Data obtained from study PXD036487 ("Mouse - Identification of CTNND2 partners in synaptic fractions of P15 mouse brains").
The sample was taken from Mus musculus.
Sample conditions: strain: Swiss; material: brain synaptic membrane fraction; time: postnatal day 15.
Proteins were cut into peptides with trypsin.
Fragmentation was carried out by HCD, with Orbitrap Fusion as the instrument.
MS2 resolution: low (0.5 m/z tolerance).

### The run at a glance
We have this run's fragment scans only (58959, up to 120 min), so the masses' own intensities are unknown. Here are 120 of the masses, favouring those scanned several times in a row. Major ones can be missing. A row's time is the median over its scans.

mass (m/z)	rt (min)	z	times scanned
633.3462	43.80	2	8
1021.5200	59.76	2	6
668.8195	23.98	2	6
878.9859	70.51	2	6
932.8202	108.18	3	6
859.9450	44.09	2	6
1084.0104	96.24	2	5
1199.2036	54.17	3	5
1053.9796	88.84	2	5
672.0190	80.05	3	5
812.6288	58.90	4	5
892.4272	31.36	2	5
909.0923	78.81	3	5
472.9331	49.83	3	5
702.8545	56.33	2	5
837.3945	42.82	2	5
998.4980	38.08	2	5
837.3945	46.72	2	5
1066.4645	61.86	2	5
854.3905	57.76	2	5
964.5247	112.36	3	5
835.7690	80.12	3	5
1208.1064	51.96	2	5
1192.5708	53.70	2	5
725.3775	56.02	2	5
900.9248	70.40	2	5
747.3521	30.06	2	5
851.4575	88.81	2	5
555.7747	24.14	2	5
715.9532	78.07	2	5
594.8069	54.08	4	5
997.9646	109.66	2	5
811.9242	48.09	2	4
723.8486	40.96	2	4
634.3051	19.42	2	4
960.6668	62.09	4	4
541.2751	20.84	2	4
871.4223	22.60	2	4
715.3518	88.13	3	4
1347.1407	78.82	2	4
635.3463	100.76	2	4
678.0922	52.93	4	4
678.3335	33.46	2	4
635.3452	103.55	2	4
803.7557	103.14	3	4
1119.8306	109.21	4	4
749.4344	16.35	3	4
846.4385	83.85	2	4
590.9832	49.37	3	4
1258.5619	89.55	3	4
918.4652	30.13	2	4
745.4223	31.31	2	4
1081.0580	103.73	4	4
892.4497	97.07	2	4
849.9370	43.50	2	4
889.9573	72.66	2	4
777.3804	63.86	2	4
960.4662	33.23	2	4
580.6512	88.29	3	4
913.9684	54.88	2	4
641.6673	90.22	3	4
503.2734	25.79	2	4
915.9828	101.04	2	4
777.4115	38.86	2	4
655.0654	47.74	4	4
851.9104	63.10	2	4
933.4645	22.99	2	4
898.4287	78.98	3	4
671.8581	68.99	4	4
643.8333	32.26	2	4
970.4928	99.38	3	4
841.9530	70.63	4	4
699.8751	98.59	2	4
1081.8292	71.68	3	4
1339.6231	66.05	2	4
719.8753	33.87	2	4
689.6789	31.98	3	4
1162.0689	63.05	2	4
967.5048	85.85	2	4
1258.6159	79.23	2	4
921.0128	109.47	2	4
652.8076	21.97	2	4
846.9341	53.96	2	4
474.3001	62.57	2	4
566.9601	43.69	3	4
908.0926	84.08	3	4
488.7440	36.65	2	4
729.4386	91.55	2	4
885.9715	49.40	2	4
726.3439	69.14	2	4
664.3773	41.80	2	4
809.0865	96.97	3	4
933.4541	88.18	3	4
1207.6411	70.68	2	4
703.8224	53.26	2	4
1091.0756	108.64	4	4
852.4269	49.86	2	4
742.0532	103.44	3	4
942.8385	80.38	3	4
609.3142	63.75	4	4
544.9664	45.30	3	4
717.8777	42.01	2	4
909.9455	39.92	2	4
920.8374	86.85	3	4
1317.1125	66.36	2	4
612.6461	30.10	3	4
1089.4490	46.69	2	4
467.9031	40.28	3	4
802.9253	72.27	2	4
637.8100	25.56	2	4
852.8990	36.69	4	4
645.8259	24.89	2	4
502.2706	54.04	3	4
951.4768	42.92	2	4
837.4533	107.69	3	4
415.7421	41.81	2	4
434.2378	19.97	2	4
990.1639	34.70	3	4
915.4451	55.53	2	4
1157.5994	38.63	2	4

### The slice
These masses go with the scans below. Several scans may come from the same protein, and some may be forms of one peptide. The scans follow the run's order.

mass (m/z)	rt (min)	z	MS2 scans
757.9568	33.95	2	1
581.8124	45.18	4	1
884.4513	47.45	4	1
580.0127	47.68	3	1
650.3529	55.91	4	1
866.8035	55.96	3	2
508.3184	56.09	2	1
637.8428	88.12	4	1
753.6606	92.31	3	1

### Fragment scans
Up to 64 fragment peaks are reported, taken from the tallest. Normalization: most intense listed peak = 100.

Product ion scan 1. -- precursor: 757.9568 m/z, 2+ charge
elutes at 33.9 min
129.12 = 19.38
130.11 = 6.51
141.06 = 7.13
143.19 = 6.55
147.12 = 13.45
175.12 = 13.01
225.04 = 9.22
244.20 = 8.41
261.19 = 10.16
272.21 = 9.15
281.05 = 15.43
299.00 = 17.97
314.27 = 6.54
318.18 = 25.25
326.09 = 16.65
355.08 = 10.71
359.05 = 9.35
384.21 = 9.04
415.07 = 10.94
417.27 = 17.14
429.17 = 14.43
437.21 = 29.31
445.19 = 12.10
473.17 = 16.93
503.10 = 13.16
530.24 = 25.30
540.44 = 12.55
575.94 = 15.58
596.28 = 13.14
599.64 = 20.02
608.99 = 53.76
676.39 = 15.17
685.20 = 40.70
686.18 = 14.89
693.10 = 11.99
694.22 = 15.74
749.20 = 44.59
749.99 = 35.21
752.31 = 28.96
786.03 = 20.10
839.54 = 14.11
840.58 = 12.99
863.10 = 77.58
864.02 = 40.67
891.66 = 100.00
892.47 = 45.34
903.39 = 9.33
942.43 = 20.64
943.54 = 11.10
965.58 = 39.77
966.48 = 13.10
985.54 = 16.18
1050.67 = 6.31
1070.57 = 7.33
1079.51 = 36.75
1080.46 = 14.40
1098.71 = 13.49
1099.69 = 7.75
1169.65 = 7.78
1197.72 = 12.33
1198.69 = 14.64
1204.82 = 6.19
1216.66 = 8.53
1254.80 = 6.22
Annotation:
m/z 147.12: y1 +K
m/z 261.19: y2 +N
m/z 318.18: y3 +G
m/z 417.27: y4 +V
m/z 530.24: y5 +L
m/z 839.54: y8 +PVI
m/z 676.39: b5
m/z 985.54: b8 +PVI
m/z 1098.71: b9 +L
m/z 1197.72: b10 +V
m/z 1254.80: b11 +G
m/z 685.20: b12^2 +N
m/z 244.20: y2-NH3
m/z 1070.57: a9
m/z 1169.65: a10
m/z 129.12: a1 or y1-H2O
m/z 749.20: parent-H2O^2
m/z 1099.69: b9 M+1
Peptide call: RYEKVPVILVGNK (firm)
Protein: Ras-related protein Rap-2a (Rap2a, Q80ZJ1)

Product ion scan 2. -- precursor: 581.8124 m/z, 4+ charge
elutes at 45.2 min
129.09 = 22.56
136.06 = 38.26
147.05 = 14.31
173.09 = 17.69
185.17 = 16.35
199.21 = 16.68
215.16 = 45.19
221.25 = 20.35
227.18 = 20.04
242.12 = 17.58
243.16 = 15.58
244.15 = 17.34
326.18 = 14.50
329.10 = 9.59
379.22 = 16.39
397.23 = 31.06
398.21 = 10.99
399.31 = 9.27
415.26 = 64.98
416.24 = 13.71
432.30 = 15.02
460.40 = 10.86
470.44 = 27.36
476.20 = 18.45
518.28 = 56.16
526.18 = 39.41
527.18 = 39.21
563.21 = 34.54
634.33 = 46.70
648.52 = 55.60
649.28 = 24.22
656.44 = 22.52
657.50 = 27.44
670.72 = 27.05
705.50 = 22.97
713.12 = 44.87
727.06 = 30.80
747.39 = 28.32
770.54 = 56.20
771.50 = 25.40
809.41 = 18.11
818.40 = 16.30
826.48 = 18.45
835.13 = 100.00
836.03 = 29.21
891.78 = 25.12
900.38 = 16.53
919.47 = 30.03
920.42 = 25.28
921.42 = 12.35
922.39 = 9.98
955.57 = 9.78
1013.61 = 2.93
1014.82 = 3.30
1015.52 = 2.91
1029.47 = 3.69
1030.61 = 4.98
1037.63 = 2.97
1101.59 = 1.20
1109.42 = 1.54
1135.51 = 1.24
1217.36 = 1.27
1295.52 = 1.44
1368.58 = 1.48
Annotation:
m/z 147.05: y1 +K
m/z 415.26: y4 +PNG
m/z 656.44: y6 +IQ
m/z 900.38: y8 +DE
m/z 1029.47: y9 +E
m/z 136.06: b2^2 +RL
m/z 826.48: b7
m/z 470.44: b8^2 +I
m/z 648.52: b11^2 +LNE
m/z 713.12: b12^2 +E
m/z 770.54: b13^2 +D
m/z 835.13: b14^2 +E
m/z 891.78: b15^2 +I
m/z 955.57: b16^2 +Q
m/z 727.06: b19^3 +PNG
m/z 397.23: y4-H2O
m/z 809.41: b7-NH3
m/z 242.12: a2
m/z 129.09: a1 or y1-H2O
m/z 398.21: y4-H2O M+1
m/z 416.24: y4 M+1
Peptide call: RLLGTREILNEEDEIQPNGK (firm)
Protein: Fatty acid CoA ligase Acsl3 (Acsl3, Q9CZW4)

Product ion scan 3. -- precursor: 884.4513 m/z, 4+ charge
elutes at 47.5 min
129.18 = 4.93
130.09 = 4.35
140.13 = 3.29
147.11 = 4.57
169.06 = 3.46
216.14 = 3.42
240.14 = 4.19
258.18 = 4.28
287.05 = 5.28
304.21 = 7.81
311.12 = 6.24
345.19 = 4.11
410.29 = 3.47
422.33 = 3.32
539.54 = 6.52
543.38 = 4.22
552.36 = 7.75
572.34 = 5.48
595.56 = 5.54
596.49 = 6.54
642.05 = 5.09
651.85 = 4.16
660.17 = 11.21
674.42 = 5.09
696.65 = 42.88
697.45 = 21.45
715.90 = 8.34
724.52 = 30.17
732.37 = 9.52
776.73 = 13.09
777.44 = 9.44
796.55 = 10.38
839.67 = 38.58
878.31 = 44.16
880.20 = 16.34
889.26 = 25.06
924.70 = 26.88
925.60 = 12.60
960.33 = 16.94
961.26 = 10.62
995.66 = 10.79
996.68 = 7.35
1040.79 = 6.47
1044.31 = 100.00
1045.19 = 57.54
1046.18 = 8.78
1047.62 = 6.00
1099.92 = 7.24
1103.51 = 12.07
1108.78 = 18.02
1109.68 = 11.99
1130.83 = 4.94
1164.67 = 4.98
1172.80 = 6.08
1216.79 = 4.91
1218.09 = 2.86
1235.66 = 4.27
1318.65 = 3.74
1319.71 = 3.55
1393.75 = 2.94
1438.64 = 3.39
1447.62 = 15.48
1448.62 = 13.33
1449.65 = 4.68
Annotation:
m/z 147.11: y1 +K
m/z 572.34: y5
m/z 1164.67: y10
m/z 1235.66: y11 +A
m/z 1393.75: y13 +SA
m/z 839.67: y17^2
m/z 889.26: y18^2 +V
m/z 924.70: y19^2 +A
m/z 960.33: y20^2 +A
m/z 995.66: y21^2 +A
m/z 1044.31: y22^2 +P
m/z 696.65: y22^3
m/z 1108.78: y23^2 +E
m/z 1172.80: y24^2 +Q
m/z 304.21: b2 +FR
m/z 1103.51: b9
m/z 552.36: b9^2
m/z 1318.65: b11 +SQ
m/z 660.17: b11^2
m/z 1447.62: b12 +E
m/z 724.52: b12^2
m/z 258.18: y2-NH3
m/z 1319.71: b11 M+1
m/z 1448.62: b12 M+1
Peptide call: FRPENQTTESQEPAAAVGGAVSAAMVKPHPTVQK at M+1 (firm)
Protein: RalBP1-associated Eps domain-containing protein 2 (Reps2, Q80XA6)

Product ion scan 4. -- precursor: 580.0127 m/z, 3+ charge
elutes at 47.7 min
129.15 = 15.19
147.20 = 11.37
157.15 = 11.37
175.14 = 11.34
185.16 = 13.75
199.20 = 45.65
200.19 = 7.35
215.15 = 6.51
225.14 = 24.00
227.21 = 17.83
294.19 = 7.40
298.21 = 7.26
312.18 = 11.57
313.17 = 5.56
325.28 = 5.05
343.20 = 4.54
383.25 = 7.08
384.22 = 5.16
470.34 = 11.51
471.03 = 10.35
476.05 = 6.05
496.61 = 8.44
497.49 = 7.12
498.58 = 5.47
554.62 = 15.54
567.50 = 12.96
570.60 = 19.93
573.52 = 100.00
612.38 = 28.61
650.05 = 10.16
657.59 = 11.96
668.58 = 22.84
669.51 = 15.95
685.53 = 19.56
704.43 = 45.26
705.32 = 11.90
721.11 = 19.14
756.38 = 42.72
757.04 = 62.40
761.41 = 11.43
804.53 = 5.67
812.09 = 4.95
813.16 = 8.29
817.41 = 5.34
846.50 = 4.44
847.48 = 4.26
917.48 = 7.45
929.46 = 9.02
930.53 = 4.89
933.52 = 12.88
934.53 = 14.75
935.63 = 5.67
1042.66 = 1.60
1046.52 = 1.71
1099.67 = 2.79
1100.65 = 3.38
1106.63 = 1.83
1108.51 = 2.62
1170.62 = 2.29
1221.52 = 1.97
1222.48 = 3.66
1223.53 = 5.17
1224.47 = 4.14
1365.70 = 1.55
Annotation:
m/z 147.20: y1 +K
m/z 929.46: y8
m/z 1042.66: y9 +L
m/z 1099.67: y10 +G
m/z 1170.62: y11 +A
m/z 650.05: y12^2 +Q
m/z 685.53: y13^2 +A
m/z 721.11: y14^2 +A
m/z 756.38: y15^2 +A
m/z 813.16: y16^2 +I
m/z 227.21: b2 +LI
m/z 298.21: b3 +A
m/z 185.16: b4^2 +A
m/z 129.15: y1-H2O
m/z 199.20: a2
m/z 930.53: y8 M+1
Peptide call: LIAAAQAGLPVRTESIK (firm)
Protein: RalBP1-associated Eps domain-containing protein 2 (Reps2, Q80XA6)

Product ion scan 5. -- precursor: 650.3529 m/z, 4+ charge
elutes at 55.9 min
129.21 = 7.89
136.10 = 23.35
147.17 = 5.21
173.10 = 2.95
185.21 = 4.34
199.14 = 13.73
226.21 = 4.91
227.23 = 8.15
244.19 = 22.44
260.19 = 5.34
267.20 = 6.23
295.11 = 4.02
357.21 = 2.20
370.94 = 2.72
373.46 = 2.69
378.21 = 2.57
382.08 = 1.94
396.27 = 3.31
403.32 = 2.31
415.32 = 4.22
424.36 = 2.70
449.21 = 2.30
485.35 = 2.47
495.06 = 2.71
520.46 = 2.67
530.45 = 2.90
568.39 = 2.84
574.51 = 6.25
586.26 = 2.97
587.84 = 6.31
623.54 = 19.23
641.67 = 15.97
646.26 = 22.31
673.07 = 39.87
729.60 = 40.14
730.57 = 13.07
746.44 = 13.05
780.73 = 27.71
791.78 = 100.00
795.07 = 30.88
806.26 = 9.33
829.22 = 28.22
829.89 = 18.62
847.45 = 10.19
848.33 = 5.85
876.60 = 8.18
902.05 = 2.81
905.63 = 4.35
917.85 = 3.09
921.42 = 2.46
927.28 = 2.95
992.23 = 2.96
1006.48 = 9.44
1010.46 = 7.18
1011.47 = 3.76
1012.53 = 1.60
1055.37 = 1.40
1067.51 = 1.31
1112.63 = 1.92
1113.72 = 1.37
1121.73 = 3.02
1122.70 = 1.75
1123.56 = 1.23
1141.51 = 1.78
Annotation:
m/z 147.17: y1 +K
m/z 244.19: y2 +P
m/z 357.21: y3 +I
m/z 746.44: y8
m/z 847.45: y9 +T
m/z 1010.46: y10 +Y
m/z 587.84: b11^2
m/z 623.54: b12^2 +A
m/z 673.07: b13^2 +V
m/z 729.60: b14^2 +I
m/z 795.07: b15^2 +M
m/z 876.60: b16^2 +Y
m/z 927.28: b17^2 +T
m/z 1121.73: b22^2
m/z 129.21: y1-H2O
m/z 226.21: y2-H2O
m/z 227.23: y2-NH3
m/z 646.26: parent-H2O^4
m/z 136.10: immonium Y
m/z 848.33: y9 M+1
m/z 1011.47: y10 M+1
Peptide call: KAHSKPLPSDIAVIMYTSGSTGIPK (firm)
Protein: Fatty acid CoA ligase Acsl3 (Acsl3, Q9CZW4)

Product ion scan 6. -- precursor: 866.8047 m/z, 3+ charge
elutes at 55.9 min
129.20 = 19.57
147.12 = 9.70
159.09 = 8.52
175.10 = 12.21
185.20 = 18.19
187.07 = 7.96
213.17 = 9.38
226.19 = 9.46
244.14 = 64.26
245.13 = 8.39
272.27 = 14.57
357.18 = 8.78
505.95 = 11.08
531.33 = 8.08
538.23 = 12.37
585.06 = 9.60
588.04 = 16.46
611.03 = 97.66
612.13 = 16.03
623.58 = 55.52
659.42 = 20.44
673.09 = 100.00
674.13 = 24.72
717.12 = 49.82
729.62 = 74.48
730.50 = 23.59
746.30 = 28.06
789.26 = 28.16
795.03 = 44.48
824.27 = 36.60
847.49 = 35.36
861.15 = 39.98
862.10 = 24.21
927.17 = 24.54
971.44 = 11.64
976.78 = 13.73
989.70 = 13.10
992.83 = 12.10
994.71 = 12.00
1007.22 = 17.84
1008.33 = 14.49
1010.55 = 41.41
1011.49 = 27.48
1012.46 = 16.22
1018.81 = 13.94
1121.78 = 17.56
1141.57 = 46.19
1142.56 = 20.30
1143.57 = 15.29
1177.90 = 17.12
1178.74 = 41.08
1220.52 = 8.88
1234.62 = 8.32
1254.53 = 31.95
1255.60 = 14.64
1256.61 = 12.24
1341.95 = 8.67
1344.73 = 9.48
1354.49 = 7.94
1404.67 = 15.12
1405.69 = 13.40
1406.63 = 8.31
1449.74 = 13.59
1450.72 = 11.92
The same neutral mass as scan 5, at another charge and at about the same time. The peaks in common include scan 5's b17^2, b22^2, y1, y2, y3, y8, y9 and y10.
Annotation:
m/z 147.12: y1 +K
m/z 244.14: y2 +P
m/z 357.18: y3 +I
m/z 659.42: y7
m/z 746.30: y8 +S
m/z 847.49: y9 +T
m/z 1010.55: y10 +Y
m/z 505.95: y10^2
m/z 1141.57: y11 +M
m/z 1254.53: y12 +I
m/z 824.27: y24^3
m/z 531.33: b10^2
m/z 588.04: b11^2 +I
m/z 623.58: b12^2 +A
m/z 1344.73: b13 +V
m/z 673.09: b13^2
m/z 729.62: b14^2 +I
m/z 795.03: b15^2 +M
m/z 927.17: b17^2 +YT
m/z 1121.78: b22^2
m/z 129.20: y1-H2O
m/z 226.19: y2-H2O
m/z 861.15: parent-H2O^3
m/z 1011.49: y10 M+1
m/z 1142.56: y11 M+1
m/z 1255.60: y12 M+1
Peptide call: KAHSKPLPSDIAVIMYTSGSTGIPK (firm)
Protein: Fatty acid CoA ligase Acsl3 (Acsl3, Q9CZW4)

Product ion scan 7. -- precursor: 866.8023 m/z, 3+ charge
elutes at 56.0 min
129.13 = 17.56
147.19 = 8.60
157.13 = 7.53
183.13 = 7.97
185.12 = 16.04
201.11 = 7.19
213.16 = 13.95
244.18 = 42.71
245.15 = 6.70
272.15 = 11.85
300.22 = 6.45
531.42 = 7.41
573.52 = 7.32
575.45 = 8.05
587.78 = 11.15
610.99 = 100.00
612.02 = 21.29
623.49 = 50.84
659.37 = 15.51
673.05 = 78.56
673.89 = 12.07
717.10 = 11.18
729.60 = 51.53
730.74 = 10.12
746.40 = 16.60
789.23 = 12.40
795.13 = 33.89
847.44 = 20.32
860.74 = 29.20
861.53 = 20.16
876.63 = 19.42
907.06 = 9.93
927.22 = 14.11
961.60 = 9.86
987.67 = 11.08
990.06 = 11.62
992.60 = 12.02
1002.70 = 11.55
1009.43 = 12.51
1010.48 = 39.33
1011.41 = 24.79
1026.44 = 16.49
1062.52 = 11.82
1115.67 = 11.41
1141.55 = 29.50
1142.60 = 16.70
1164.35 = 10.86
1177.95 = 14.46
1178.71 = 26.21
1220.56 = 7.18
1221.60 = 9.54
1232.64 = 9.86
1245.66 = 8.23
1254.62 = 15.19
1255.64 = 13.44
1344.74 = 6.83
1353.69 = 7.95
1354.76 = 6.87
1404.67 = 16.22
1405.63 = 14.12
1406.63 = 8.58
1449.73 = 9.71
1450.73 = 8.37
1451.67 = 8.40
Same neutral mass as scan 5, at another charge and at about the same time. Recurring here: scan 5's b15^2, b16^2, b17^2, y1, y2, y8, y9 and y10.
Annotation:
m/z 147.19: y1 +K
m/z 244.18: y2 +P
m/z 659.37: y7
m/z 746.40: y8 +S
m/z 847.44: y9 +T
m/z 1010.48: y10 +Y
m/z 1141.55: y11 +M
m/z 1254.62: y12 +I
m/z 1353.69: y13 +V
m/z 531.42: b10^2
m/z 587.78: b11^2 +I
m/z 1245.66: b12 +A
m/z 623.49: b12^2
m/z 1344.74: b13 +V
m/z 673.05: b13^2
m/z 729.60: b14^2 +I
m/z 795.13: b15^2 +M
m/z 876.63: b16^2 +Y
m/z 927.22: b17^2 +T
m/z 129.13: y1-H2O
m/z 992.60: y10-H2O
m/z 183.13: b2-NH3
m/z 961.60: b18-H2O^2
m/z 990.06: b19-H2O^2
m/z 860.74: parent-H2O^3
m/z 1011.41: y10 M+1
m/z 1142.60: y11 M+1
m/z 1255.64: y12 M+1
m/z 1354.76: y13 M+1
Peptide call: KAHSKPLPSDIAVIMYTSGSTGIPK (good)
Protein: Fatty acid CoA ligase Acsl3 (Acsl3, Q9CZW4)

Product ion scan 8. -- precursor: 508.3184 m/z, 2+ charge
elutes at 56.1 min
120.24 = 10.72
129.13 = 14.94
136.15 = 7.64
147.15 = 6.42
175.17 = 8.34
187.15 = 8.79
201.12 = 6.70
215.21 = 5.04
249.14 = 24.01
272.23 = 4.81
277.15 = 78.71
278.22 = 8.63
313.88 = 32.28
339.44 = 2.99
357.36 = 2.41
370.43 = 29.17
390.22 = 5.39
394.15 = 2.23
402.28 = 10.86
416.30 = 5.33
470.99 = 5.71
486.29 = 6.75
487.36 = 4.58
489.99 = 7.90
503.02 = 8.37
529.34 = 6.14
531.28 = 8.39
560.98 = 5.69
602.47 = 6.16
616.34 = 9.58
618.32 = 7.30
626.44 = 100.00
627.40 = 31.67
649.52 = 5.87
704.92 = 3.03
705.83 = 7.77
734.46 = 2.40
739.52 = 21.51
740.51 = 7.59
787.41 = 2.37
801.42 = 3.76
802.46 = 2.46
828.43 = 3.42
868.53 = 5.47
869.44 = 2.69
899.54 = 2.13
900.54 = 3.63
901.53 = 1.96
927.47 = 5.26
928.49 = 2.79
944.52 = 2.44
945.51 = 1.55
Annotation:
m/z 175.17: y1 +R
m/z 416.30: y3 +KI
m/z 529.34: y4 +L
m/z 626.44: y5 +P
m/z 313.88: y5^2
m/z 739.52: y6 +I
m/z 370.43: y6^2
m/z 868.53: y7 +E
m/z 277.15: b2 +FE
m/z 390.22: b3 +I
m/z 249.14: a2
m/z 627.40: y5 M+1
m/z 740.51: y6 M+1
m/z 869.44: y7 M+1
Peptide call: FEIPLKIR (firm)
Protein: Fatty acid CoA ligase Acsl3 (Acsl3, Q9CZW4)

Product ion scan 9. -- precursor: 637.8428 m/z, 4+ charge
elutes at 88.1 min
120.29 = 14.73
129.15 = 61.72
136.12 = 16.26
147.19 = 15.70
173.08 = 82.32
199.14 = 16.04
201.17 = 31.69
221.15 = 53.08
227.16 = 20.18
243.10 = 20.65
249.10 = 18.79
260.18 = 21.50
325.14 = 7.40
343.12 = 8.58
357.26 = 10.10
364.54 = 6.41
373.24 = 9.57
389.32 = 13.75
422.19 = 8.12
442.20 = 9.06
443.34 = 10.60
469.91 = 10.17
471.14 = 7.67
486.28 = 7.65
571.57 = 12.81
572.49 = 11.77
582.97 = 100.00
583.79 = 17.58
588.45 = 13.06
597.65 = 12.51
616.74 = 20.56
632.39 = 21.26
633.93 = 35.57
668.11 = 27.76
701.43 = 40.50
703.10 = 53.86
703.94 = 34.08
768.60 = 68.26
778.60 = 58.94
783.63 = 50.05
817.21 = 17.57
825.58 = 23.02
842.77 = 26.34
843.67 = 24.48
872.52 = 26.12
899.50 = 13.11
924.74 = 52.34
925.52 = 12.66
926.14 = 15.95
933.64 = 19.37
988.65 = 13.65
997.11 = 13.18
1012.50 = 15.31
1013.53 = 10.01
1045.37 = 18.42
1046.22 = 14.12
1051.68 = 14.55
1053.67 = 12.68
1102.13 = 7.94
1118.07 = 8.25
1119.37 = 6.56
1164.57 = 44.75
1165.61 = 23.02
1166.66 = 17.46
Annotation:
m/z 147.19: y1 +K
m/z 469.91: y7^2
m/z 1164.57: y9 +PE
m/z 582.97: y9^2
m/z 632.39: y10^2 +V
m/z 668.11: y11^2 +A
m/z 768.60: y13^2 +MA
m/z 924.74: y16^2 +PTL
m/z 988.65: y17^2 +K
m/z 1045.37: y18^2 +L
m/z 173.08: b2 +GD
m/z 701.43: b7
m/z 899.50: b9 +PT
m/z 1012.50: b10 +L
m/z 129.15: y1-H2O
m/z 343.12: b4-H2O
m/z 442.20: b5-H2O
m/z 825.58: y6 or y14^2
m/z 136.12: immonium Y
m/z 1013.53: b10 M+1
m/z 1165.61: y9 M+1
Peptide call: GDTSVLKPTLMAAVPEIMDRIYK (firm)
Protein: Fatty acid CoA ligase Acsl3 (Acsl3, Q9CZW4)

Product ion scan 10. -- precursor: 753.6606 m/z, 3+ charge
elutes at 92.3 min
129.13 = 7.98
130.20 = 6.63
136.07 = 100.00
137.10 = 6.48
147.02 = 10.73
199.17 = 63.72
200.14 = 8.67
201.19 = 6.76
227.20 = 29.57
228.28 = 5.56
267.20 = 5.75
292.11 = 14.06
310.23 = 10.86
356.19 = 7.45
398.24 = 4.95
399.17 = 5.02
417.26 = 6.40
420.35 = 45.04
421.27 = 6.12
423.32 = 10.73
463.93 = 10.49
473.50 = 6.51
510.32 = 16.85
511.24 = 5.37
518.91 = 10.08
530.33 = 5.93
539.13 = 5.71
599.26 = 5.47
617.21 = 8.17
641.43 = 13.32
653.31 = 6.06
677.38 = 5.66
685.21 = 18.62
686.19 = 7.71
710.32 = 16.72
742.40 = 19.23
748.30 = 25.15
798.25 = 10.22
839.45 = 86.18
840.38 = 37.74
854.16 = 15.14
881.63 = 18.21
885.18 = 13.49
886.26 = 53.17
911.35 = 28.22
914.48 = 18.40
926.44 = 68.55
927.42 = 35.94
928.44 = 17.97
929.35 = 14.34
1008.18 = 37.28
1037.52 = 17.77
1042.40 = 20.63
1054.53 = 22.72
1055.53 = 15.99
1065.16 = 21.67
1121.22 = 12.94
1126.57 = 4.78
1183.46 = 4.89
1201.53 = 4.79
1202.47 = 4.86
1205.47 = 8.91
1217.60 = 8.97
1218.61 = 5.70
Annotation:
m/z 147.02: y1 +K
m/z 310.23: y2 +Y
m/z 423.32: y3 +L
m/z 510.32: y4 +S
m/z 641.43: y5 +M
m/z 742.40: y6 +T
m/z 839.45: y7 +P
m/z 420.35: y7^2
m/z 926.44: y8 +S
m/z 463.93: y8^2
m/z 1054.53: y9 +Q
m/z 1217.60: y10 +Y
m/z 881.63: y14^2
m/z 227.20: b2 +LL
m/z 911.35: b8
m/z 1042.40: b9 +M
m/z 1205.47: b10 +Y
m/z 129.13: y1-H2O
m/z 292.11: y2-H2O
m/z 1037.52: y9-NH3
m/z 518.91: y9-H2O^2
m/z 199.17: a2
m/z 136.07: immonium Y
m/z 511.24: y4 M+1
m/z 840.38: y7 M+1
m/z 927.42: y8 M+1
m/z 1055.53: y9 M+1
m/z 1218.61: y10 M+1
Peptide call: LLCD(-h2o)AYM(ox)CMYQSPTMSLYK (fair); else LLCD(-h2o)AYMCM(ox)YQSPTMSLYK (speculative)
Protein: Ubiquitin carboxyl-terminal hydrolase CYLD (Cyld, Q80TQ2)

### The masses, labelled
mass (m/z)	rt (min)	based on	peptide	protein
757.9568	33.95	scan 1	RYEKVPVILVGNK	Rap2a
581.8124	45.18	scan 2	RLLGTREILNEEDEIQPNGK	Acsl3
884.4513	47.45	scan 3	FRPENQTTESQEPAAAVGGAVSAAMVKPHPTVQK at M+1	Reps2
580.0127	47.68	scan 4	LIAAAQAGLPVRTESIK	Reps2
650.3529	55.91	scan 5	KAHSKPLPSDIAVIMYTSGSTGIPK	Acsl3
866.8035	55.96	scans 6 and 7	KAHSKPLPSDIAVIMYTSGSTGIPK	Acsl3
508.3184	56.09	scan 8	FEIPLKIR	Acsl3
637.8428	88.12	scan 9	GDTSVLKPTLMAAVPEIMDRIYK	Acsl3
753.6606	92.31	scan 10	LLCD(-h2o)AYM(ox)CMYQSPTMSLYK (site uncertain)	Cyld

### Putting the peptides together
- Scans 2, 5, 6, 7, 8 and 9: 4 peptides of Fatty acid CoA ligase Acsl3 (Acsl3, Q9CZW4). These scans cover residues 103-122, 271-295, 370-392 and 674-681 of its 720 residues.
- Scans 3 and 4: 2 peptides of RalBP1-associated Eps domain-containing protein 2 (Reps2, Q80XA6). These scans cover residues 102-118 and 557-590 of its 647 residues.